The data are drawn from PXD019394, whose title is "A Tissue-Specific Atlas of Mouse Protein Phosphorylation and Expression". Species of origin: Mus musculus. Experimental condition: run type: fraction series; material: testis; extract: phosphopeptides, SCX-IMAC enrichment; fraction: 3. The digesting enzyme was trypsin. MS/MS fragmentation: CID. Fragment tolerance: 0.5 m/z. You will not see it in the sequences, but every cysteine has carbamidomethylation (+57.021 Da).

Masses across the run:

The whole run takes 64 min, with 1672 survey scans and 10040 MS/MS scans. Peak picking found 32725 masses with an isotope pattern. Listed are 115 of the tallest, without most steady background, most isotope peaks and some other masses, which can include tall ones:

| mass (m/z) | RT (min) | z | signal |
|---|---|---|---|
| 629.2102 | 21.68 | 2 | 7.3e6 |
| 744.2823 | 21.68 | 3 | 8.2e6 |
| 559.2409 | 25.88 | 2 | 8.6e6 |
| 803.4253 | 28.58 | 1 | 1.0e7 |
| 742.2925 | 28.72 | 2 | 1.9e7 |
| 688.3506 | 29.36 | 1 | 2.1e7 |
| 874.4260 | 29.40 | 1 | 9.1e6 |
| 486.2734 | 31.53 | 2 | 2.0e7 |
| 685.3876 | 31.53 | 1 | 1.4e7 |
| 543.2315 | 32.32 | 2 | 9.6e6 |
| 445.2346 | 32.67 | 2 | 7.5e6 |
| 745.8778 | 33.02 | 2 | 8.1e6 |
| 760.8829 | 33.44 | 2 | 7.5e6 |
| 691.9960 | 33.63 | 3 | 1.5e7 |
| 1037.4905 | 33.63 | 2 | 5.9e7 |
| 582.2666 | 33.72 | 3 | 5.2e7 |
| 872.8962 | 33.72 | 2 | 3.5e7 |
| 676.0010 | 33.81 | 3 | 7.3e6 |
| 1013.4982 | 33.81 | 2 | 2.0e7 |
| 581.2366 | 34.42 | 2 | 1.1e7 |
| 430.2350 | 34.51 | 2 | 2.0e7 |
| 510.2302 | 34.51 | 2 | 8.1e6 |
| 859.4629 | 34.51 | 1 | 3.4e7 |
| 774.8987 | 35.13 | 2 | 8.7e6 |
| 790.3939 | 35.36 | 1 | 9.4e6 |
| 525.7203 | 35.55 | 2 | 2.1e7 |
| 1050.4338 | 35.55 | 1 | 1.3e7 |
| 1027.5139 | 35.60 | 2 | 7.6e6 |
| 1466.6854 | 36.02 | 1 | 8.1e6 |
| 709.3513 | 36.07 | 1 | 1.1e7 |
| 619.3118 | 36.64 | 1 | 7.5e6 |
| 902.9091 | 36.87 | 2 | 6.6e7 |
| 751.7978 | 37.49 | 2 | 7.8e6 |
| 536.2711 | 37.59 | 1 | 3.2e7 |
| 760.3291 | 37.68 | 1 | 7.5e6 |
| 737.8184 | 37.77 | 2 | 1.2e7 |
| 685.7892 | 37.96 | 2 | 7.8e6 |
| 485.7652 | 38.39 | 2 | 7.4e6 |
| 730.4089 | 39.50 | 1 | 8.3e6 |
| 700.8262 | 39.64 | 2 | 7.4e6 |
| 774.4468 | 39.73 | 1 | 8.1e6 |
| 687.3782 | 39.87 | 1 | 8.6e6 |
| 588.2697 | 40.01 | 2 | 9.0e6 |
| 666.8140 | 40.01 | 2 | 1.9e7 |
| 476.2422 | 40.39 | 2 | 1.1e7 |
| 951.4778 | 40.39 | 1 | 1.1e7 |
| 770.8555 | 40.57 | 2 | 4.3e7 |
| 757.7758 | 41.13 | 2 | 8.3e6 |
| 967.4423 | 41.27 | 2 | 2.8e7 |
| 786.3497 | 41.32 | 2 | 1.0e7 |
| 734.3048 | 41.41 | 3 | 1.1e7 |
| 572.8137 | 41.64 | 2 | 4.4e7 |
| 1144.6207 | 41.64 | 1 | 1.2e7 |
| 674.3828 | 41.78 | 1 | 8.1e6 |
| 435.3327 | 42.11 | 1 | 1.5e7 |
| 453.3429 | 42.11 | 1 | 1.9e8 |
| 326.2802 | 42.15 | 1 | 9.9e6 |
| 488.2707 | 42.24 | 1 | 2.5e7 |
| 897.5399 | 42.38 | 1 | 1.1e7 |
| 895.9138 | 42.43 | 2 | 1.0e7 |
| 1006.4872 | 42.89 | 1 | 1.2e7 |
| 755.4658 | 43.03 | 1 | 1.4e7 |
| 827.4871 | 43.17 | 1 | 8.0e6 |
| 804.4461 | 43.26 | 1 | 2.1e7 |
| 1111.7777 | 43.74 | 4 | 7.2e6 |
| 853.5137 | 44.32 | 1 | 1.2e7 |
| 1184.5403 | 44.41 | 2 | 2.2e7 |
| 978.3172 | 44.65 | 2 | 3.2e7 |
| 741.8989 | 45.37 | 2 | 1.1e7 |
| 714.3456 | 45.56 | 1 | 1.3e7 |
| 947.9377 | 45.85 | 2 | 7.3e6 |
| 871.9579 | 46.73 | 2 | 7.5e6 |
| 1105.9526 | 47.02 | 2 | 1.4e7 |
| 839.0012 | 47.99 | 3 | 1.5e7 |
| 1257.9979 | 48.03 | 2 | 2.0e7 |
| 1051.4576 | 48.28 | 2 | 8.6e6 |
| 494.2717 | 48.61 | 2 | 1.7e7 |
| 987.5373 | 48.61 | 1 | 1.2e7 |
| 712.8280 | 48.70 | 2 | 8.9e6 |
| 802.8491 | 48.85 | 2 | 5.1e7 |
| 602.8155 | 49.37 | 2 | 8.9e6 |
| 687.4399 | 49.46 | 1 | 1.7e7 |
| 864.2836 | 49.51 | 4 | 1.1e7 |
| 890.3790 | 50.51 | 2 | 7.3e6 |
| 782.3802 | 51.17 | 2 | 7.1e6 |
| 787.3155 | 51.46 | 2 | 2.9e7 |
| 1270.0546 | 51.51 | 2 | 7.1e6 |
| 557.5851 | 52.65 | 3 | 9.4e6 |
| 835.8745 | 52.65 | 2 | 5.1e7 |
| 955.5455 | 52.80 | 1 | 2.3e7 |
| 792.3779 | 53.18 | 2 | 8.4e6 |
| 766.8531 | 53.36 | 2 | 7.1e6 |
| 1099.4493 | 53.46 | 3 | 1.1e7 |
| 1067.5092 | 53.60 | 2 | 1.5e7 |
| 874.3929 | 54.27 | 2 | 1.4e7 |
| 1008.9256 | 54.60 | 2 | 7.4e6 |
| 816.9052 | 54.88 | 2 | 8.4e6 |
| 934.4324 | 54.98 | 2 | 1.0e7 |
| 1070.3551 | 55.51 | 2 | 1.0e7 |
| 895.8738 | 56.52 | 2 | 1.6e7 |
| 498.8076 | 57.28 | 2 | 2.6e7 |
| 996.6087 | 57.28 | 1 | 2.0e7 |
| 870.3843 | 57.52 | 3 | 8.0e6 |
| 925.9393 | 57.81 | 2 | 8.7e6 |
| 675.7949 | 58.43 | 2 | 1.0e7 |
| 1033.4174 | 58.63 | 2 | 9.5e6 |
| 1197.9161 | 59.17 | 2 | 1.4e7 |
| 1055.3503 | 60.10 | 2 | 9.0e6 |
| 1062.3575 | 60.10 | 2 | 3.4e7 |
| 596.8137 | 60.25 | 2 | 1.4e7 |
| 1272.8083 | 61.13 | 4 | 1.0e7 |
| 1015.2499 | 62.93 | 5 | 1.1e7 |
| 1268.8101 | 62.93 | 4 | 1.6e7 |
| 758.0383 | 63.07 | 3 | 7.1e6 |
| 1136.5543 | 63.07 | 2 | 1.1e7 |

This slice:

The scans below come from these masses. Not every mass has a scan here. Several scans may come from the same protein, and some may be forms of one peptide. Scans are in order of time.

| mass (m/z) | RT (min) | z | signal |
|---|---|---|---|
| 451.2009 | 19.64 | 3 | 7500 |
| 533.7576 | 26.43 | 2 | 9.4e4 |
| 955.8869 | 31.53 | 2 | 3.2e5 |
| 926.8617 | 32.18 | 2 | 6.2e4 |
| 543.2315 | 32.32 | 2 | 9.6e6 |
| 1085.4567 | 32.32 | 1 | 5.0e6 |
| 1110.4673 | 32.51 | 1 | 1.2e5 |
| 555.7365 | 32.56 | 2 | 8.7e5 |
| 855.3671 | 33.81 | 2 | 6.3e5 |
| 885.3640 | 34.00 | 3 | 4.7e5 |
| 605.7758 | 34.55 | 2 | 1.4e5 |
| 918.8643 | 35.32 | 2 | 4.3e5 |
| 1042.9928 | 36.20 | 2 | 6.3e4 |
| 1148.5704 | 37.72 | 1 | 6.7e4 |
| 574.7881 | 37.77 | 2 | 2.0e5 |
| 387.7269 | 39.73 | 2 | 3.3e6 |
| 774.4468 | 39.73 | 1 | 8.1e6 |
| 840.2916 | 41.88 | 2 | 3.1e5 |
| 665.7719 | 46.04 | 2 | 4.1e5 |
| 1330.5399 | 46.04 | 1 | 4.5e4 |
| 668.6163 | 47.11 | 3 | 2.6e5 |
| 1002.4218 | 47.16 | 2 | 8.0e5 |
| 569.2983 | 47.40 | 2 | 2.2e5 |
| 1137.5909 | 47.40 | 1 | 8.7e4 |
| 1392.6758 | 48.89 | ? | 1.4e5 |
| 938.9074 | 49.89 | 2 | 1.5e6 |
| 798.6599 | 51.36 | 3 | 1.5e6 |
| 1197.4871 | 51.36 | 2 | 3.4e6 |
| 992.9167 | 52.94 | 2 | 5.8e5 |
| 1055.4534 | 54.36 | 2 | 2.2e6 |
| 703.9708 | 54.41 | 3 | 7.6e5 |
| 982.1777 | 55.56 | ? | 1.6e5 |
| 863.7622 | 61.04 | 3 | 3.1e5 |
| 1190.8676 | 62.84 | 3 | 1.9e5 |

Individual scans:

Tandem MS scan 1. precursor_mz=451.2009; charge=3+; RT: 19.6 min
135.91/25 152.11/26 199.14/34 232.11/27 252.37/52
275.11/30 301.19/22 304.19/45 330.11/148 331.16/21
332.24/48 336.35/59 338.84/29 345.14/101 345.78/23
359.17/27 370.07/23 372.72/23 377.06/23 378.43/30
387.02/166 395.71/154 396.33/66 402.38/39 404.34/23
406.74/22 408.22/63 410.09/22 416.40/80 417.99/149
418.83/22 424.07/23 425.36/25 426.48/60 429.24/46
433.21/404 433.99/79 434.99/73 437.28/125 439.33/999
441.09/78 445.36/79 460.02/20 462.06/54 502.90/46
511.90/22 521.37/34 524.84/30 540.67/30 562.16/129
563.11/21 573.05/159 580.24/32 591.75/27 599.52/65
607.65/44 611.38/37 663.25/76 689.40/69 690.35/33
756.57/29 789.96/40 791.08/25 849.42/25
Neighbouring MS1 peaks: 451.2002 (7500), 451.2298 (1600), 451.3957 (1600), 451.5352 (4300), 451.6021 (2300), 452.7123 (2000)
Proposed sequence: HHLDGETEEER (confidence 0.99)
Peak annotations: 275.11 is b2; 304.19 is y2; 345.14 is b6++; 395.71 is b7++; 433.21 is y3; 562.16 is y4; 563.11 is y4 M+1; 663.25 is y5; 689.40 is b6; 690.35 is b6 M+1; 849.42 is y7

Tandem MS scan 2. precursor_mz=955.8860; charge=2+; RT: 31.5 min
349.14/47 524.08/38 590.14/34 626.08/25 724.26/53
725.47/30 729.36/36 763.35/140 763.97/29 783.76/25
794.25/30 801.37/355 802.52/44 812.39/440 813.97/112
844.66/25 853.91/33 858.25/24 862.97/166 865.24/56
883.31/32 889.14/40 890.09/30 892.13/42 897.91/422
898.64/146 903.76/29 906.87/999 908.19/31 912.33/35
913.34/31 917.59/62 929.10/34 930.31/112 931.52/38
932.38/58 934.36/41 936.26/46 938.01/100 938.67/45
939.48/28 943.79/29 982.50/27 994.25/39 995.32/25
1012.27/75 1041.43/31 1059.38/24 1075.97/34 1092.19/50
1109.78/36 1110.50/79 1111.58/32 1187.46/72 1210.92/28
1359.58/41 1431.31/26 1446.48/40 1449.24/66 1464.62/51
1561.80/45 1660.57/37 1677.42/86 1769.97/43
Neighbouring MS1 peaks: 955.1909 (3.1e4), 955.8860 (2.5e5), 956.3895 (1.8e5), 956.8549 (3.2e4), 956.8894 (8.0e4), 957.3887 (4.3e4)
Proposed sequence: ADTPS(+79.97)GDEQEPNGALDSK (confidence 0.98)
Peak annotations: 349.14 is y3; 524.08 is a5; 590.14 is y6; 626.08 is b7-H3PO4; 724.26 is b7; 763.35 is y15-H3PO4++; 801.37 is y8; 802.52 is y8 M+1; 812.39 is y15++; 813.97 is y16-H3PO4++; 862.97 is y16++; 883.31 is b9-H3PO4; 906.87 is precursor-H3PO4++; 912.33 is y9-H2O; 930.31 is y9; 1012.27 is b10-H3PO4; 1041.43 is y10-NH3; 1092.19 is b10-H2O; 1110.50 is b10; 1111.58 is b10 M+1; 1187.46 is y11; 1359.58 is y13; 1431.31 is b14-H2O; 1464.62 is b15-H3PO4; 1660.57 is b16-NH3; 1677.42 is b16

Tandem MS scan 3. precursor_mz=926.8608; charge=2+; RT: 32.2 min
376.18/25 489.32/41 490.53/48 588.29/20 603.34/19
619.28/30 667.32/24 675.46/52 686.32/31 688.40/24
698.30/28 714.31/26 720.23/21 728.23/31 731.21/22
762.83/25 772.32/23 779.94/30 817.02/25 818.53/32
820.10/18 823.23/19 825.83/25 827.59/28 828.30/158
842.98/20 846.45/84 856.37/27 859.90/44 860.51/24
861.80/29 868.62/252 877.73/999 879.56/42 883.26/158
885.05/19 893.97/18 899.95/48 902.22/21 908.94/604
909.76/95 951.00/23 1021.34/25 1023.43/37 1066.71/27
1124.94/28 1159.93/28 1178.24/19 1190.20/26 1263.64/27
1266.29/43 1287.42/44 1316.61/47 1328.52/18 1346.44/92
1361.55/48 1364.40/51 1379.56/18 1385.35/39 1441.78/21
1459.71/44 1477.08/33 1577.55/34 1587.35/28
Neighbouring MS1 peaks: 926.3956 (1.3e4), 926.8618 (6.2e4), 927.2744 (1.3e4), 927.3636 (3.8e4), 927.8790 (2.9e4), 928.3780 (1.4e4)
Proposed sequence: DSGTM(+15.99)GS(+79.97)DSDESVIQTK (confidence 0.65) or DSGTM(+15.99)GSDS(+79.97)DESVIQTK (confidence 0.25) or DSGT(+79.97)M(+15.99)GSDSDESVIQTK (confidence 0.05)
Localization is not certain.
Peak annotations (first sequence): 376.18 is y3; 489.32 is y4; 588.29 is y5; 675.46 is y6; 714.31 is b7-H2O; 825.83 is y15++; 877.73 is precursor-H3PO4++; 1021.34 is a10; 1178.24 is b11; 1266.29 is b13-H3PO4; 1328.52 is y12-NH3; 1346.44 is b13-H2O; 1364.40 is b13; 1379.56 is b14-H3PO4; 1577.55 is a15

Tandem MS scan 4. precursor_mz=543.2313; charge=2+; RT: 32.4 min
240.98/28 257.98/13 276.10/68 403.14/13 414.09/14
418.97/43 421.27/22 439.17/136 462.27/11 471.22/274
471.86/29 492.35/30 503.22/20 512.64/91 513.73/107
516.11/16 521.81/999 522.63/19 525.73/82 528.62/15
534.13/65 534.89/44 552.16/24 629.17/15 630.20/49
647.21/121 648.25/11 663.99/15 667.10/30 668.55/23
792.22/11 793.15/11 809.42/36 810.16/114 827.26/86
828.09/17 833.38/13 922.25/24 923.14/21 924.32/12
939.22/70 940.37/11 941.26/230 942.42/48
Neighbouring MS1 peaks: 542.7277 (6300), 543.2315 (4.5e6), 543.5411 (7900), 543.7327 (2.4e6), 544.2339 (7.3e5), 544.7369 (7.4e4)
Proposed sequence: (+43.01)-TNCDLYEK (confidence 0.90)
Peak annotations: 240.98 is b2-H2O; 276.10 is y2; 418.97 is b3; 439.17 is y3; 471.22 is y7++; 552.16 is y4; 630.20 is b5-NH3; 647.21 is b5; 648.25 is b5 M+1; 667.10 is y5; 810.16 is b6; 827.26 is y6; 828.09 is y6 M+1; 922.25 is b7-NH3; 939.22 is b7; 940.37 is b7 M+1; 941.26 is y7; 942.42 is y7 M+1

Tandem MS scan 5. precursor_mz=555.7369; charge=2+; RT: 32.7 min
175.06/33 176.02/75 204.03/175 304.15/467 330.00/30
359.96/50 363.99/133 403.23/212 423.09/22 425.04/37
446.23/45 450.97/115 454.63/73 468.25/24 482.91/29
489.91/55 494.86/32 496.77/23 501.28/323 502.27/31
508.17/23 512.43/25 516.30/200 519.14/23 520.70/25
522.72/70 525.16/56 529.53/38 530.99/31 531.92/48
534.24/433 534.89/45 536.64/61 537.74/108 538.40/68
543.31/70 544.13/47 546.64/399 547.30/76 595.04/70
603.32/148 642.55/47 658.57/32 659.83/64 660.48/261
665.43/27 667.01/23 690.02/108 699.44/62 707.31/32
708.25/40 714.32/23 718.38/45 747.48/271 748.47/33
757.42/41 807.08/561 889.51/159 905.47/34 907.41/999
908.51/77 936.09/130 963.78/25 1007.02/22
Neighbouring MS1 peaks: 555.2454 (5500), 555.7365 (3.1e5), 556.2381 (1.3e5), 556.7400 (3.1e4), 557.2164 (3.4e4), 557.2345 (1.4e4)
Proposed sequence: (+43.01)-CCSGSLVER (confidence 0.90)
Peak annotations: 175.06 is y1; 176.02 is a1; 204.03 is b1; 304.15 is y2; 363.99 is b2; 403.23 is y3; 423.09 is a3; 450.97 is b3; 508.17 is b4; 516.30 is y4; 546.64 is precursor-H2O++; 595.04 is b5; 603.32 is y5; 660.48 is y6; 690.02 is b6-H2O; 708.25 is b6; 747.48 is y7; 748.47 is y7 M+1; 807.08 is b7; 889.51 is y8-H2O; 907.41 is y8; 908.51 is y8 M+1; 936.09 is b8

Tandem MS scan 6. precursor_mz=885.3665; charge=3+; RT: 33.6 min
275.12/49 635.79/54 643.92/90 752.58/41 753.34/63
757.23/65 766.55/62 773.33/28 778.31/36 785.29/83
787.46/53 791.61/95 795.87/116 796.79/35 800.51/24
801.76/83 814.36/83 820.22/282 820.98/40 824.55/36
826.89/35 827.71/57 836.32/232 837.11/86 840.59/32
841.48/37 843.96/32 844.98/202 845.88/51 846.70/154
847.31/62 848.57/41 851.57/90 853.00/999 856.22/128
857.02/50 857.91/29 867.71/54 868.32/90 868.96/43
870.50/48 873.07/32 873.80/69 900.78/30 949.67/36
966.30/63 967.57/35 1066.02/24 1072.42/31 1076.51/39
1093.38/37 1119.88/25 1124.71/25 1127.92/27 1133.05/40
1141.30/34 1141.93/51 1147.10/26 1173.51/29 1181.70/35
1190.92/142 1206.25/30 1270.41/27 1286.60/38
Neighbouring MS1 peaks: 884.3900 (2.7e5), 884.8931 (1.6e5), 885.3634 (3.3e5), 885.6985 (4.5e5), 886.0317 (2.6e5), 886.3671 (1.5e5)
Proposed sequence: IATQS(+79.97)QRTPPGS(+79.97)PSSELS(+79.97)AEDQK (confidence 0.35) or IATQSQRT(+79.97)PPGS(+79.97)PSSELS(+79.97)AEDQK (confidence 0.30) or IAT(+79.97)QSQRTPPGS(+79.97)PSSELS(+79.97)AEDQK (confidence 0.20)
Localization is not certain.
Peak annotations (first sequence): 275.12 is y2; 635.79 is y11++; 643.92 is b12-H3PO4++; 757.23 is y6; 785.29 is b14++; 791.61 is y21-H3PO4+++; 795.87 is y15-H3PO4++; 836.32 is y15-NH3++ or y15-H2O++; 843.96 is b16-H3PO4++; 844.98 is y15++; 846.70 is y16-H3PO4++; 853.00 is precursor-H3PO4+++; 868.32 is b8-H3PO4; 870.50 is y7; 966.30 is b8; 1133.05 is b20++; 1173.51 is y10; 1190.92 is b21++; 1270.41 is y11; 1286.60 is b12-H3PO4

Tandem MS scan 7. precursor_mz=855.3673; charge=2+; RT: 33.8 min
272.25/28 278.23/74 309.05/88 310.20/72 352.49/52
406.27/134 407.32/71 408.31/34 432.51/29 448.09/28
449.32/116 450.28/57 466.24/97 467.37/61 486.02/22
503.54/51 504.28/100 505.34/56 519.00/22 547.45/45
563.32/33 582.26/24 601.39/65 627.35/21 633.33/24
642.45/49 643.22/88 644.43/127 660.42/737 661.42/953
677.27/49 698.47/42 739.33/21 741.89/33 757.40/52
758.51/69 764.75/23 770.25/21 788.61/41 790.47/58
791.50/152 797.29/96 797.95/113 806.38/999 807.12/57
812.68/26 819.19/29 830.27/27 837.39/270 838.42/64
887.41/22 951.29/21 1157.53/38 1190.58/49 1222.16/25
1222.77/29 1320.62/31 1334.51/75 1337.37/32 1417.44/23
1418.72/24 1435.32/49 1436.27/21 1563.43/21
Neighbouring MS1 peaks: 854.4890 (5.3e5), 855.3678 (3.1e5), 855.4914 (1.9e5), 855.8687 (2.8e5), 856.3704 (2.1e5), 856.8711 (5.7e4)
Proposed sequence: T(+79.97)PPGSPSSELSAEDQK (confidence 0.98)
Peak annotations: 278.23 is b3-H3PO4; 660.42 is y6-NH3; 677.27 is y6; 790.47 is y7; 791.50 is b8; 806.38 is precursor-H3PO4++; 1190.58 is y11; 1222.77 is b13-H3PO4; 1320.62 is b13

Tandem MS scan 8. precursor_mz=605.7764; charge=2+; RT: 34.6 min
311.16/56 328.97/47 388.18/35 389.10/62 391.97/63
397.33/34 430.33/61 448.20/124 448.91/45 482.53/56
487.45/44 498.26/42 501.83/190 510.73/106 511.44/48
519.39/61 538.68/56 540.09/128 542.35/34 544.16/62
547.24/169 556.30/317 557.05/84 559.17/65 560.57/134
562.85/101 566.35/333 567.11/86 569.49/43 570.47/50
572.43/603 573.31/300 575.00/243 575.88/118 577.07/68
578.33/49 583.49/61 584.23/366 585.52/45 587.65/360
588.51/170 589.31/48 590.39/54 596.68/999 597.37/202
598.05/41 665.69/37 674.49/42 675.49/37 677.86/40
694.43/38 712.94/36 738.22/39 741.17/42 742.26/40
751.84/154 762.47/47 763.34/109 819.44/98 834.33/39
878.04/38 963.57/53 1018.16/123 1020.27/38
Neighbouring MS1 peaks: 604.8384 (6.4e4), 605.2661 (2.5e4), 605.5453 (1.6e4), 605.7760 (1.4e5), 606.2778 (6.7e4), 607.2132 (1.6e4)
Proposed sequence: (+43.01)-FGGSGSQVDSAR (confidence 0.85) or something else (confidence 0.15)
Peak annotations: 448.20 is y4; 501.83 is y11-H2O++; 510.73 is y11++; 547.24 is y5; 596.68 is precursor-H2O++; 762.47 is y7; 763.34 is b8; 819.44 is y8; 963.57 is y10

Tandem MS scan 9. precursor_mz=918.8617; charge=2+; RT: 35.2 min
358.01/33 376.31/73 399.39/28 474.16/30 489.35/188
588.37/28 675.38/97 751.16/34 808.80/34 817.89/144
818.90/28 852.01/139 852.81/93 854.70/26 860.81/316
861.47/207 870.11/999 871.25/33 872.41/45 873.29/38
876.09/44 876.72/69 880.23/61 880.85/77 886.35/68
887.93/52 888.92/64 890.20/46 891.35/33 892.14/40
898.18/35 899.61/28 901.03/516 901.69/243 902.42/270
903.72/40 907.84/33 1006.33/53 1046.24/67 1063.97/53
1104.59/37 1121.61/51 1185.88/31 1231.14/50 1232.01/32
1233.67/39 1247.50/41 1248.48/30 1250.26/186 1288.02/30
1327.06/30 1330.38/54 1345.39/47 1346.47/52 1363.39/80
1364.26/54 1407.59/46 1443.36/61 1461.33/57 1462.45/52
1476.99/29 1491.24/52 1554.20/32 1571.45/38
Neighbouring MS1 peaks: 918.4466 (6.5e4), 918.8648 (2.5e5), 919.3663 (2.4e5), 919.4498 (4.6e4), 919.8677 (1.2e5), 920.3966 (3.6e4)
Proposed sequence: DSGTMGS(+79.97)DSDESVIQTK (confidence 0.75) or DSGTMGSDS(+79.97)DESVIQTK (confidence 0.10) or DSGT(+79.97)MGSDSDESVIQTK (confidence 0.10)
Localization is not certain.
Peak annotations (first sequence): 376.31 is y3; 474.16 is b5-H2O; 489.35 is y4; 588.37 is y5; 675.38 is y6; 817.89 is y15++; 861.47 is y16++; 870.11 is precursor-H3PO4++; 890.20 is a9; 902.42 is y8-NH3; 1104.59 is y10-NH3; 1121.61 is y10; 1247.50 is y12-H3PO4; 1248.48 is y12-H3PO4 M+1; 1250.26 is b13-H3PO4; 1330.38 is b13-H2O; 1345.39 is y12; 1363.39 is b14-H3PO4; 1364.26 is b14-H3PO4 M+1; 1443.36 is b14-H2O; 1461.33 is b14; 1462.45 is b14 M+1; 1571.45 is b15-H2O

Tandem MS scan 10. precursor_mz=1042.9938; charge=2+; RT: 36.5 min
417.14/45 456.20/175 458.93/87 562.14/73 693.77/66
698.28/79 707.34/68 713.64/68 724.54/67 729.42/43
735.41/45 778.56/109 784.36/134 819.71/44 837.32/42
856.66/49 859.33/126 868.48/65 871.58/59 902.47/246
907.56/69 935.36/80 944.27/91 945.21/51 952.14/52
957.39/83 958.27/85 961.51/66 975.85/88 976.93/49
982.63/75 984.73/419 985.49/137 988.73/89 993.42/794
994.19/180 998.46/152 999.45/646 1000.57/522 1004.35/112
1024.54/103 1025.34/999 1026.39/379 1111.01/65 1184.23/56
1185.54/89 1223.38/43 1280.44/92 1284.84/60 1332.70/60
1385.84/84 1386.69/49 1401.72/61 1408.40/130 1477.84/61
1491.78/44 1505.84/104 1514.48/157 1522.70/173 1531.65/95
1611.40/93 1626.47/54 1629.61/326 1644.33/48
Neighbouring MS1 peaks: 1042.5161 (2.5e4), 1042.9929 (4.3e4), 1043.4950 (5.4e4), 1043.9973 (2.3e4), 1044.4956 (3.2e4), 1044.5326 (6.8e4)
Proposed sequence: S(+79.97)NPAINQGPQTIAQEPPSR (confidence 0.98)
Peak annotations: 456.20 is y4; 707.34 is b7-H3PO4; 784.36 is y7; 902.47 is y17++; 998.46 is y9; 1522.70 is y14; 1531.65 is b15-H3PO4; 1629.61 is b15

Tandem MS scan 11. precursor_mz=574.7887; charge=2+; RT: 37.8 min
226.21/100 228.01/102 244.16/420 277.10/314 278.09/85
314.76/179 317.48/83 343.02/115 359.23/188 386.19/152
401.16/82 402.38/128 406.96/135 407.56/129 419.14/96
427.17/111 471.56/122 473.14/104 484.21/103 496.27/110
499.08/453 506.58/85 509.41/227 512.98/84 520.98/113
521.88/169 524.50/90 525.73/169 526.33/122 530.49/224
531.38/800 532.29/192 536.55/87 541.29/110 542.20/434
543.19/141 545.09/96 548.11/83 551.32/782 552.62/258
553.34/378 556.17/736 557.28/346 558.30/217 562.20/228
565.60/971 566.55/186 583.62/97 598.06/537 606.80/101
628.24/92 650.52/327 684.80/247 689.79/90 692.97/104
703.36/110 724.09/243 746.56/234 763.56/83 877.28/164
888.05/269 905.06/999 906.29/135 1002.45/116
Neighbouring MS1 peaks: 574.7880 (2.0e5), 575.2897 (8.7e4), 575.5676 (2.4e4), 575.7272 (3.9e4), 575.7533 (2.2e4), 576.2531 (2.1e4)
Proposed sequence: (+43.01)-GGNNLVSGYPK (confidence 0.90)
Peak annotations: 244.16 is y2; 386.19 is b4; 496.27 is y9++; 499.08 is b5; 551.32 is y5; 565.60 is precursor-H2O++; 598.06 is b6; 650.52 is y6; 763.56 is y7; 877.28 is y8; 1002.45 is b10

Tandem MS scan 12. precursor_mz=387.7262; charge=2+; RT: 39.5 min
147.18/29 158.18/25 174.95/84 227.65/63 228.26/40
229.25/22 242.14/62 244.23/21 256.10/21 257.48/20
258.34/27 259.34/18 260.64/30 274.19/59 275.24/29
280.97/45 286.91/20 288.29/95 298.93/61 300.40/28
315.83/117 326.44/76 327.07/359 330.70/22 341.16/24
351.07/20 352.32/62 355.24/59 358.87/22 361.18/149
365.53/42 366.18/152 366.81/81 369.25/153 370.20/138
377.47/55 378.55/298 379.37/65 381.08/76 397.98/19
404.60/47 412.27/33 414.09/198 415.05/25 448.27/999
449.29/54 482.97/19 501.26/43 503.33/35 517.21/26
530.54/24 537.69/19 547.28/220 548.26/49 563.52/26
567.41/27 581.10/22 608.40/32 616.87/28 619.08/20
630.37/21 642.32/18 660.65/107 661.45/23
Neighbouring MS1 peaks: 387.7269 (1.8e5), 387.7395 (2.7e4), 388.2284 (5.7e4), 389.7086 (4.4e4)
Proposed sequence: (+43.01)-ALVSSVR (confidence 0.90)
Peak annotations: 174.95 is y1; 256.10 is y2-H2O; 274.19 is y2; 327.07 is b3; 361.18 is y3; 378.55 is precursor-H2O++; 414.09 is b4; 415.05 is b4 M+1; 448.27 is y4; 449.29 is y4 M+1; 501.26 is b5; 547.28 is y5; 548.26 is y5 M+1

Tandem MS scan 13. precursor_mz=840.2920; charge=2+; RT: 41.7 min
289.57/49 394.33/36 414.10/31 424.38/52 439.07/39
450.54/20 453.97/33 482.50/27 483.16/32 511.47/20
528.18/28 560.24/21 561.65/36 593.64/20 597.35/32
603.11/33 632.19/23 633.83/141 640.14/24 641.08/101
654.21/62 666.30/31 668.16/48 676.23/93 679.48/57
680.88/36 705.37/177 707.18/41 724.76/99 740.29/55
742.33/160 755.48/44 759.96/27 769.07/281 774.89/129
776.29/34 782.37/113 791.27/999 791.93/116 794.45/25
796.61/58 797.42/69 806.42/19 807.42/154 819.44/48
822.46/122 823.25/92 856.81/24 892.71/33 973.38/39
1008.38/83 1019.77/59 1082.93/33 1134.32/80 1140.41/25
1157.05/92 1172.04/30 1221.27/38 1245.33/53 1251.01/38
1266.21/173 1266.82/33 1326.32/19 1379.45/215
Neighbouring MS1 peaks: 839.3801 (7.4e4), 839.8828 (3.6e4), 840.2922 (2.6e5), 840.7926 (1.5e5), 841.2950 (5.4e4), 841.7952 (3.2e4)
Proposed sequence: KSAYFS(+79.97)DEEELS(+79.97)D (confidence 0.95)
Peak annotations: 414.10 is y3; 597.35 is b5; 633.83 is b10++; 641.08 is b11-H3PO4++; 654.21 is y5-H2O; 666.30 is b6-H3PO4; 724.76 is b12-H3PO4++; 791.27 is precursor-H3PO4++; 1008.38 is b8; 1266.21 is b10; 1379.45 is b11

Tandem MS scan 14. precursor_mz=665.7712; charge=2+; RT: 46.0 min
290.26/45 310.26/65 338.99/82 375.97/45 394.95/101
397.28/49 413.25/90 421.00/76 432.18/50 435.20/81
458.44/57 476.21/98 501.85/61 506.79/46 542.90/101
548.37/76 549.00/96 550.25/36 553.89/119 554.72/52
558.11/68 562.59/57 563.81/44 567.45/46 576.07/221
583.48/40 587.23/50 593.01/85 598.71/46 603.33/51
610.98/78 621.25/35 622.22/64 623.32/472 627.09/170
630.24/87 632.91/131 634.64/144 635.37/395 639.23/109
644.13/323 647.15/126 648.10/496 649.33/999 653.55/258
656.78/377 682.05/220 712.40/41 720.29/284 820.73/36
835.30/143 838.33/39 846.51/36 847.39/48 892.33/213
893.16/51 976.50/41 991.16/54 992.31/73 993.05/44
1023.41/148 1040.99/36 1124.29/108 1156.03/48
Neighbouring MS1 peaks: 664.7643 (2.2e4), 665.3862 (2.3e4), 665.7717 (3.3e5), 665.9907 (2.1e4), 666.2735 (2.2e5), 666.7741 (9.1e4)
Proposed sequence: (+43.01)-YTMGDAPDFDR (confidence 0.85) or something else (confidence 0.15)
Peak annotations: 553.89 is y10-H2O++; 649.33 is y5; 656.78 is precursor-H2O++; 720.29 is y6; 835.30 is y7; 892.33 is y8; 893.16 is y8 M+1; 1023.41 is y9; 1124.29 is y10

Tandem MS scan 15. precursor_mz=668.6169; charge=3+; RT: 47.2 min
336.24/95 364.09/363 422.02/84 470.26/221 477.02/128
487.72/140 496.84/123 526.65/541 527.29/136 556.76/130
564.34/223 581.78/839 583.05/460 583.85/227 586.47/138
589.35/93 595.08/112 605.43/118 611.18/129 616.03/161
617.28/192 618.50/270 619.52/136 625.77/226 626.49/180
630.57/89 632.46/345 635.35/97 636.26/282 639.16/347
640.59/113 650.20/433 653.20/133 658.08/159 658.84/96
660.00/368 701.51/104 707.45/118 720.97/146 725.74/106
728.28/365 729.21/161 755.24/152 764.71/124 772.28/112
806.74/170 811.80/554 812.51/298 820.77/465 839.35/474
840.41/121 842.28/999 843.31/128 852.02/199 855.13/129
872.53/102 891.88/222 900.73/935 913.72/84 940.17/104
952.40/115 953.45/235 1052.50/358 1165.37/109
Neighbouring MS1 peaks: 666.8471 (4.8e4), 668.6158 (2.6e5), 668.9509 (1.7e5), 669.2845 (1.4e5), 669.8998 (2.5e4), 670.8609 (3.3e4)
Proposed sequence: (-17.03)-QHSS(+79.97)PQNPLLDCSLCGK (confidence 0.90) or (-17.03)-QHS(+79.97)SPQNPLLDCSLCGK (confidence 0.10)
Localization is not certain.
Peak annotations (first sequence): 336.24 is b3; 364.09 is y3; 470.26 is b8++; 477.02 is y8++; 526.65 is b9++; 564.34 is y5; 581.78 is y10++; 636.26 is precursor-H3PO4+++; 639.16 is y11++; 720.97 is b12++; 728.28 is b6; 729.21 is b6 M+1; 820.77 is b14++; 839.35 is y7; 840.41 is y7 M+1; 842.28 is b7; 843.31 is b7 M+1; 852.02 is b15-H3PO4++; 891.88 is b15-H2O++; 900.73 is b15++; 952.40 is y8; 1052.50 is b9

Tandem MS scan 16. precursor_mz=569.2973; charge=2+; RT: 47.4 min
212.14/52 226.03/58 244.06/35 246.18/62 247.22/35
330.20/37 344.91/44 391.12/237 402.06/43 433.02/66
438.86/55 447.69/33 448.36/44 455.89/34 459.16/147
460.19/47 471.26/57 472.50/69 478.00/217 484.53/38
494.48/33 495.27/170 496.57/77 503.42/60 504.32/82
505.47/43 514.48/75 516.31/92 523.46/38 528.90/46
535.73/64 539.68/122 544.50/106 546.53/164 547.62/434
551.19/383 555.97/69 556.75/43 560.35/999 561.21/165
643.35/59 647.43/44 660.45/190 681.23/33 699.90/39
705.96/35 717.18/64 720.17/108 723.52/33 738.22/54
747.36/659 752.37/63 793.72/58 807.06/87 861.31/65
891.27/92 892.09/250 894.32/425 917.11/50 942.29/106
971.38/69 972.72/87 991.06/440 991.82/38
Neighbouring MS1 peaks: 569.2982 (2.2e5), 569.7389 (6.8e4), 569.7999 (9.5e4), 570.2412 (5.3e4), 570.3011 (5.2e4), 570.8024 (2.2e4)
Proposed sequence: (+43.01)-SLFSSNGGVVK (confidence 0.85) or something else (confidence 0.15)
Peak annotations: 226.03 is b2-H2O; 244.06 is b2; 246.18 is y2; 391.12 is b3; 402.06 is y4; 459.16 is y5; 478.00 is b4; 495.27 is y10-H2O++; 504.32 is y10++; 560.35 is precursor-H2O++; 660.45 is y7; 747.36 is y8; 892.09 is b9; 894.32 is y9

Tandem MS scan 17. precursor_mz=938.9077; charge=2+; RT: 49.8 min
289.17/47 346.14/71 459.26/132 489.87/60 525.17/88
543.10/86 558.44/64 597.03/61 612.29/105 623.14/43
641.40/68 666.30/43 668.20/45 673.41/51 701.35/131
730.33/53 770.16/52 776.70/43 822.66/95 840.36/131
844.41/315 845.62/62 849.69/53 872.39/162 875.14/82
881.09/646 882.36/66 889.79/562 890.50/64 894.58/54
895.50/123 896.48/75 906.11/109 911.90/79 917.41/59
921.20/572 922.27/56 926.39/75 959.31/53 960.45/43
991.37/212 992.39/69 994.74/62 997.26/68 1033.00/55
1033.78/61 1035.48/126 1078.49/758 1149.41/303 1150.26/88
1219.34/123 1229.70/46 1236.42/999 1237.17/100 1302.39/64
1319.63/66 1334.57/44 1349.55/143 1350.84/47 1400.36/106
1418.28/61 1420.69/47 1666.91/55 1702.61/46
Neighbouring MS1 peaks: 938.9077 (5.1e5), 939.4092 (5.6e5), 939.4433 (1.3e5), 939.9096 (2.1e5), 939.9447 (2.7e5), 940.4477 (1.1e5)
Proposed sequence: SS(+79.97)SDALSASFNGDVLGNR (confidence 0.45) or SSS(+79.97)DALSASFNGDVLGNR (confidence 0.35) or S(+79.97)SSDALSASFNGDVLGNR (confidence 0.20)
Localization is not certain.
Peak annotations (first sequence): 289.17 is y2; 346.14 is y3; 459.26 is y4; 543.10 is b6-H3PO4; 558.44 is y5; 623.14 is b6-H2O; 673.41 is y6; 701.35 is b8-H3PO4; 730.33 is y7; 844.41 is y8; 889.79 is precursor-H3PO4++; 895.50 is y17++; 991.37 is y9; 992.39 is y9 M+1; 1078.49 is y10; 1149.41 is y11; 1150.26 is y11 M+1; 1219.34 is y12-NH3; 1236.42 is y12; 1302.39 is b13-NH3; 1349.55 is y13; 1400.36 is b14-H2O; 1418.28 is b14; 1420.69 is y14; 1702.61 is b17

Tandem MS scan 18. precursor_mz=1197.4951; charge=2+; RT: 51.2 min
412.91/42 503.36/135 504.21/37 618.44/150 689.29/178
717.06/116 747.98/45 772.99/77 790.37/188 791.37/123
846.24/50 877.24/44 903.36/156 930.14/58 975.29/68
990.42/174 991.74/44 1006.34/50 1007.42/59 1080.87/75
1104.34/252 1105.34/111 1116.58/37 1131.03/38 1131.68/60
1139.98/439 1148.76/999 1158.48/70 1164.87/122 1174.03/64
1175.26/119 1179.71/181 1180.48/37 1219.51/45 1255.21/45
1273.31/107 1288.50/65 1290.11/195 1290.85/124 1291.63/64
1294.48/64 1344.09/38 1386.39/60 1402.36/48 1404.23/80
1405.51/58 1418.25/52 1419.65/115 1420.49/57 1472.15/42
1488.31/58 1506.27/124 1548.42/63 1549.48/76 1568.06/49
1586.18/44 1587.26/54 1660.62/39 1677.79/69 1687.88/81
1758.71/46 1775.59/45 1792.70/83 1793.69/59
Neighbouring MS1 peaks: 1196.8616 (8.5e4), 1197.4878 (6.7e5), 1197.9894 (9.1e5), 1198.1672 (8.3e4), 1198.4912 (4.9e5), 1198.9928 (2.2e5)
Proposed sequence: YAWT(+79.97)DEEEDANSLTADNLEK (confidence 0.90) or Y(+79.97)AWTDEEEDANSLTADNLEK (confidence 0.10)
Localization is not certain.
Peak annotations (first sequence): 503.36 is y4; 504.21 is b4-H3PO4; 618.44 is y5; 689.29 is y6; 717.06 is b5; 790.37 is y7; 791.37 is y7 M+1; 846.24 is b6; 877.24 is b7-H3PO4; 903.36 is y8; 975.29 is b7; 990.42 is y9; 1006.34 is b8-H3PO4; 1104.34 is b8; 1105.34 is b8 M+1; 1148.76 is precursor-H3PO4++; 1158.48 is y11-NH3; 1175.26 is y11; 1219.51 is b9; 1290.85 is y12; 1386.39 is b11-H2O; 1404.23 is b11; 1419.65 is y13; 1420.49 is y13 M+1; 1660.62 is y15-NH3; 1677.79 is y15; 1758.71 is b15-H2O; 1775.59 is y16-NH3; 1792.70 is y16

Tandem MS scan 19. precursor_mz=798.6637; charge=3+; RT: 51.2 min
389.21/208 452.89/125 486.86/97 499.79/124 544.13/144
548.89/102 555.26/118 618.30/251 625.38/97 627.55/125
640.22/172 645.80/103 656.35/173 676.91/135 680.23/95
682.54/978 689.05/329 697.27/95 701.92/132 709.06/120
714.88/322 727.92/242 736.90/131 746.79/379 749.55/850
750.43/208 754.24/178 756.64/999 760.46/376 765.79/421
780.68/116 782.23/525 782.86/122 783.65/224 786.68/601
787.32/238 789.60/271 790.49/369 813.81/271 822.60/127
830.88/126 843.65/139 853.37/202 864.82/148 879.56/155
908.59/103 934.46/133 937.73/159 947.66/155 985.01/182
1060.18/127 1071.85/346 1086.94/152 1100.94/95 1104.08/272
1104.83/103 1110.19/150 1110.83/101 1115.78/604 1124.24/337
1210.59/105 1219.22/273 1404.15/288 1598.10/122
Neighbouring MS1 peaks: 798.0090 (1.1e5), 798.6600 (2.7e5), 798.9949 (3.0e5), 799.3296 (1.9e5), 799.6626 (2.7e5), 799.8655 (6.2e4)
Same neutral mass as scan 18, in a different charge state and at about the same time. A modification may sit on another residue here, which would move the fragments between the two sites. Recurring here: that scan's y5, y6 and y7.
Proposed sequence: YAWTDEEEDANS(+79.97)LTADNLEK (confidence 0.70) or YAWT(+79.97)DEEEDANSLTADNLEK (confidence 0.15)
Localization is not certain.
Peak annotations (first sequence): 389.21 is y3; 486.86 is y9-H3PO4++; 618.30 is y5; 676.91 is y12-H2O++; 689.05 is y6; 697.27 is b12-H3PO4++; 790.49 is y7; 853.37 is b14++; 879.56 is y15++; 1060.18 is b18++; 1115.78 is y19++ or b19-H2O++; 1124.24 is b19++; 1210.59 is b10

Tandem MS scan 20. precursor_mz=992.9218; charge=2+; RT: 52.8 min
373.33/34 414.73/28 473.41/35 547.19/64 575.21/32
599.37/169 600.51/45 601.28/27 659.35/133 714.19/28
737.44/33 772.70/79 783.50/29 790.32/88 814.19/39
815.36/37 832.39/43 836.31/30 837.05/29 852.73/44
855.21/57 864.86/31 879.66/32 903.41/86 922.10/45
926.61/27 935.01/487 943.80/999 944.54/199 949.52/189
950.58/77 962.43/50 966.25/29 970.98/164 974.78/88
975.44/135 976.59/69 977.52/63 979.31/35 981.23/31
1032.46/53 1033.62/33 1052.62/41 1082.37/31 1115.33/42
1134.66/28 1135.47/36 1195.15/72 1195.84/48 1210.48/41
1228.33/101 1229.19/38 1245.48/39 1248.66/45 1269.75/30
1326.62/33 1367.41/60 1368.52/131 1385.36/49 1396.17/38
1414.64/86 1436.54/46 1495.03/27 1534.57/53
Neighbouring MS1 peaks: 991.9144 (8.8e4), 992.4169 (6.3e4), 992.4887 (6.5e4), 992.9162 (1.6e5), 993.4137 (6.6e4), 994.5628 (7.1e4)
Proposed sequence: TGYES(+79.97)GDYEMLGEGLGVK (confidence 0.98)
Peak annotations: 473.41 is y5; 659.35 is y7; 790.32 is b7; 832.39 is y15++; 855.21 is b8-H3PO4; 864.86 is y16-H3PO4++; 903.41 is y9; 935.01 is b8-H2O; 943.80 is precursor-H3PO4++; 1032.46 is y10; 1033.62 is y10 M+1; 1082.37 is b9; 1115.33 is b10-H3PO4; 1195.15 is b10-H2O; 1228.33 is b11-H3PO4; 1229.19 is b11-H3PO4 M+1; 1414.64 is b13-H3PO4; 1436.54 is y14-H3PO4; 1534.57 is y14

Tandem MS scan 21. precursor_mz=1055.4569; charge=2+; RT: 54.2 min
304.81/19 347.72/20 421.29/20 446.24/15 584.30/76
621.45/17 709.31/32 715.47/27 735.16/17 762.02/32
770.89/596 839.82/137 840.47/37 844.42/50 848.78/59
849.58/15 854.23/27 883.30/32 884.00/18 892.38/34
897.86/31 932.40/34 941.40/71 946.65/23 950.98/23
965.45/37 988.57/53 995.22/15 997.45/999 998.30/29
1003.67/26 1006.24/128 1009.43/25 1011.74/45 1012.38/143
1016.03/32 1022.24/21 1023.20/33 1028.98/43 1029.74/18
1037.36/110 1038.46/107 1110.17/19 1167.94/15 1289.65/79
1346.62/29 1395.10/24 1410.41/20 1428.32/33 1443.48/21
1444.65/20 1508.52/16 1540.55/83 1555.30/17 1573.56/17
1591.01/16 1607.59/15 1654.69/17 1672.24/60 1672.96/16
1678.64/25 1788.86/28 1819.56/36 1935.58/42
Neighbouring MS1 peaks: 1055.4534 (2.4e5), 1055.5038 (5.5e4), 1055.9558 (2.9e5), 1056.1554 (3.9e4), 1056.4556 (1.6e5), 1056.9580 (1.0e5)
Proposed sequence: DLSSS(+79.97)PPGPYGQEMYVFR (confidence 0.90) or DLSS(+79.97)SPPGPYGQEMYVFR (confidence 0.05)
Localization is not certain.
Peak annotations (first sequence): 421.29 is y3; 584.30 is y4; 715.47 is y5; 762.02 is y13-H2O++; 770.89 is y13++; 844.42 is y6; 848.78 is y15-H3PO4++; 892.38 is y16-H3PO4++; 897.86 is y15++; 932.40 is y16-H2O++; 941.40 is y16++; 997.45 is y17++; 1006.24 is precursor-H3PO4++; 1012.38 is y8-NH3; 1289.65 is y10; 1346.62 is y11; 1443.48 is y12; 1444.65 is y12 M+1; 1508.52 is b14-H2O; 1540.55 is y13; 1788.86 is b16; 1935.58 is b17

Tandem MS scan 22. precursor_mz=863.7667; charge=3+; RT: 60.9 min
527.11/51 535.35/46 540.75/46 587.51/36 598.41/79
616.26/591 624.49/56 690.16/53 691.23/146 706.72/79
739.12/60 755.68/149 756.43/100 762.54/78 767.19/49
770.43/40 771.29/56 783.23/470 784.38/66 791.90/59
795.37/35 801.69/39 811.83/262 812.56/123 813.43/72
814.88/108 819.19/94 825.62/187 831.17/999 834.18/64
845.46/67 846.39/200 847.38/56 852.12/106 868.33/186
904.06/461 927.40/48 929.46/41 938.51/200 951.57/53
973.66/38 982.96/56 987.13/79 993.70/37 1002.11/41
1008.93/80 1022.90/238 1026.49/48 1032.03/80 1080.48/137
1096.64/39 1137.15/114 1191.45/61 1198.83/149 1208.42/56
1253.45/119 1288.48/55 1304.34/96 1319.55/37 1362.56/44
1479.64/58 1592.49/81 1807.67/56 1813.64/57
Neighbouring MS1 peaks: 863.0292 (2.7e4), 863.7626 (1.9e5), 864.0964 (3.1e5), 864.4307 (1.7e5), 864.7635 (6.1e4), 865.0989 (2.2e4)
Proposed sequence: VLANEVGEDVNIQQLLAS(+79.97)PGTWR (confidence 0.99)
Peak annotations: 527.11 is b5; 540.75 is y9++; 616.26 is y5; 691.23 is b13++; 755.68 is b14++; 783.23 is y6; 795.37 is b8-NH3; 811.83 is b15++; 831.17 is precursor-H3PO4+++; 868.33 is b16++; 904.06 is b17++; 927.40 is b9; 938.51 is b18-H3PO4++; 987.13 is b19-H3PO4++; 1022.90 is y18-H2O++; 1026.49 is b10; 1032.03 is y18++; 1080.48 is y9; 1096.64 is y19++; 1191.45 is y10-NH3; 1253.45 is b12; 1319.55 is y11-NH3

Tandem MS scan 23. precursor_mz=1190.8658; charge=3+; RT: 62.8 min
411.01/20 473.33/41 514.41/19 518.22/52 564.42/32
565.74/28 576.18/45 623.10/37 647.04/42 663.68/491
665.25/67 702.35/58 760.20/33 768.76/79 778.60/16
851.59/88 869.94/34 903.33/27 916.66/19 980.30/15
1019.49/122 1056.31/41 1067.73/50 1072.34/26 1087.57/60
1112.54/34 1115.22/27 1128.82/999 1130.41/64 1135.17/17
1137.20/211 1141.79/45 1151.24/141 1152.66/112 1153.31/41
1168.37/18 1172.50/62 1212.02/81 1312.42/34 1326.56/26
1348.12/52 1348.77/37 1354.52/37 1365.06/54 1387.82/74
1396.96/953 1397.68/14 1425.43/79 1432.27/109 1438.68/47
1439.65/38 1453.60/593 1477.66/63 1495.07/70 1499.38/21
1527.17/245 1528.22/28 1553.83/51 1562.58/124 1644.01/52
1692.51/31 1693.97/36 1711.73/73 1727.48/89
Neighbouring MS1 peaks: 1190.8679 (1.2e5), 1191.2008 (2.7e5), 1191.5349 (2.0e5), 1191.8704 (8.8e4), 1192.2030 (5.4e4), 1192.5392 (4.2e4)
Proposed sequence: DAPYAFLPSWYVETM(+15.99)TQDLPPLSKT(+79.97)PS(+79.97)PKD (confidence 0.40) or DAPYAFLPSWYVETM(+15.99)TQDLPPLS(+79.97)KTPS(+79.97)PKD (confidence 0.40) or DAPYAFLPSWYVETM(+15.99)TQDLPPLS(+79.97)KT(+79.97)PSPKD (confidence 0.05)
Localization is not certain.
Peak annotations (first sequence): 518.22 is b5; 623.10 is y5; 663.68 is y11++; 665.25 is b6; 1019.49 is y8; 1128.82 is y28+++; 1152.66 is y29+++; 1212.02 is y20++; 1326.56 is y11; 1348.12 is y23-H3PO4++; 1396.96 is y23++; 1453.60 is y24++; 1527.17 is y25++; 1553.83 is y26-H2O++; 1562.58 is y26++

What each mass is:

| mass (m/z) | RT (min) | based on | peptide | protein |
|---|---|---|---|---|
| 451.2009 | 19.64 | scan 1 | HHLDGETEEER | Gstm1 |
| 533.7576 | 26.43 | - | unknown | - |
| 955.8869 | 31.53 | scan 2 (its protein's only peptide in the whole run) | ADTPS(+79.97)GDEQEPNGALDSK | Srpk1 (rests on one peptide) |
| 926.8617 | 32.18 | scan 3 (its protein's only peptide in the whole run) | DSGTM(+15.99)GS(+79.97)DSDESVIQTK (site uncertain) | Ifih1 (rests on one peptide) |
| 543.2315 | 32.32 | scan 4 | (+43.01)-TNCDLYEK | Alb |
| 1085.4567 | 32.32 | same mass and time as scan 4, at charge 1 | (+43.01)-TNCDLYEK | Alb |
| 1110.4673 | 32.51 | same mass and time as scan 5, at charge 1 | (+43.01)-CCSGSLVER | Alb |
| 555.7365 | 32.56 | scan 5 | (+43.01)-CCSGSLVER | Alb |
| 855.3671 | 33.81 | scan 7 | T(+79.97)PPGSPSSELSAEDQK | Spice1 |
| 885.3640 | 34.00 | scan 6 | IATQS(+79.97)QRTPPGS(+79.97)PSSELS(+79.97)AEDQK (site uncertain) | Spice1 |
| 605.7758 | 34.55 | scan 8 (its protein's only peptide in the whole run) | (+43.01)-FGGSGSQVDSAR | Psmd2 (rests on one peptide) |
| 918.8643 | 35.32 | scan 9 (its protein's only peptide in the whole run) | DSGTMGS(+79.97)DSDESVIQTK (site uncertain) | Ifih1 (rests on one peptide) |
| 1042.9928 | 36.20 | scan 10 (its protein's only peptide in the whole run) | S(+79.97)NPAINQGPQTIAQEPPSR | NG8 (rests on one peptide) |
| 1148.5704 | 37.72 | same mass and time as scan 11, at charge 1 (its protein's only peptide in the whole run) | (+43.01)-GGNNLVSGYPK | Hpx (rests on one peptide) |
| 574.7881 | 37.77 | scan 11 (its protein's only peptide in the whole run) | (+43.01)-GGNNLVSGYPK | Hpx (rests on one peptide) |
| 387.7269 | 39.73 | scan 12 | (+43.01)-ALVSSVR | Alb |
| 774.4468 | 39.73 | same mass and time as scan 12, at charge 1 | (+43.01)-ALVSSVR | Alb |
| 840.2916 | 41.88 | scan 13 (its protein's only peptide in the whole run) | KSAYFS(+79.97)DEEELS(+79.97)D | Zcrb1 (rests on one peptide) |
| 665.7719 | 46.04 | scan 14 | (+43.01)-YTMGDAPDFDR | Gstm1 |
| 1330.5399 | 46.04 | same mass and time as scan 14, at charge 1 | (+43.01)-YTMGDAPDFDR | Gstm1 |
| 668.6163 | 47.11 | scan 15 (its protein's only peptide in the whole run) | (-17.03)-QHSS(+79.97)PQNPLLDCSLCGK (site uncertain) | Znf541 (rests on one peptide) |
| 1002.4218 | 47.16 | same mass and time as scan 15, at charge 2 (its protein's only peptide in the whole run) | (-17.03)-QHSS(+79.97)PQNPLLDCSLCGK (site uncertain) | Znf541 (rests on one peptide) |
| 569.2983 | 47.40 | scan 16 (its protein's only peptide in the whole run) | (+43.01)-SLFSSNGGVVK | Ptbp1 (rests on one peptide) |
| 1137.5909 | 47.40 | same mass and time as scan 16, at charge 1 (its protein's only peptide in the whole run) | (+43.01)-SLFSSNGGVVK | Ptbp1 (rests on one peptide) |
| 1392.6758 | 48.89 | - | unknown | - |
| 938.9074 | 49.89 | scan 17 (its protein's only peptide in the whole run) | SS(+79.97)SDALSASFNGDVLGNR (site uncertain) | Arhgap32 (rests on one peptide) |
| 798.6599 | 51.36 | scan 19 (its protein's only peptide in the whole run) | YAWTDEEEDANS(+79.97)LTADNLEK (site uncertain) | Cep131 (rests on one peptide) |
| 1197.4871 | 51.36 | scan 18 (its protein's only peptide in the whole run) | YAWT(+79.97)DEEEDANSLTADNLEK (site uncertain) | Cep131 (rests on one peptide) |
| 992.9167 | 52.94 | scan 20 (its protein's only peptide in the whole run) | TGYES(+79.97)GDYEMLGEGLGVK | Dctn2 (rests on one peptide) |
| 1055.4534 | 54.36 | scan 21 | DLSSS(+79.97)PPGPYGQEMYVFR (site uncertain) | Prkab2 |
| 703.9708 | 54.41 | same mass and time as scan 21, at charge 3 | DLSSS(+79.97)PPGPYGQEMYVFR (site uncertain) | Prkab2 |
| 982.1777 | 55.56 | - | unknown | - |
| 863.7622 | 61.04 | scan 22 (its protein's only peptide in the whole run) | VLANEVGEDVNIQQLLAS(+79.97)PGTWR | Ccdc13 (rests on one peptide) |
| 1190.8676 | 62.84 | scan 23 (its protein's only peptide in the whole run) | DAPYAFLPSWYVETM(+15.99)TQDLPPLSKT(+79.97)PS(+79.97)PKD (site uncertain) | Dxo (rests on one peptide) |

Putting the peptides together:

- Scans 1 and 14: 2 peptides of Glutathione S-transferase Mu 1 (Gstm1, P10649). These scans cover residues 33-43 and 84-94 of its 218 residues.
- Scans 4, 5 and 12: 3 peptides of Albumin (Alb, P07724). These scans cover residues 213-219, 414-421 and 500-508 of its 608 residues.
- Scans 6 and 7: 2 peptides of Spindle and centriole-associated protein 1 (Spice1, Q8C804). These scans cover residues 229-251 of its 860 residues.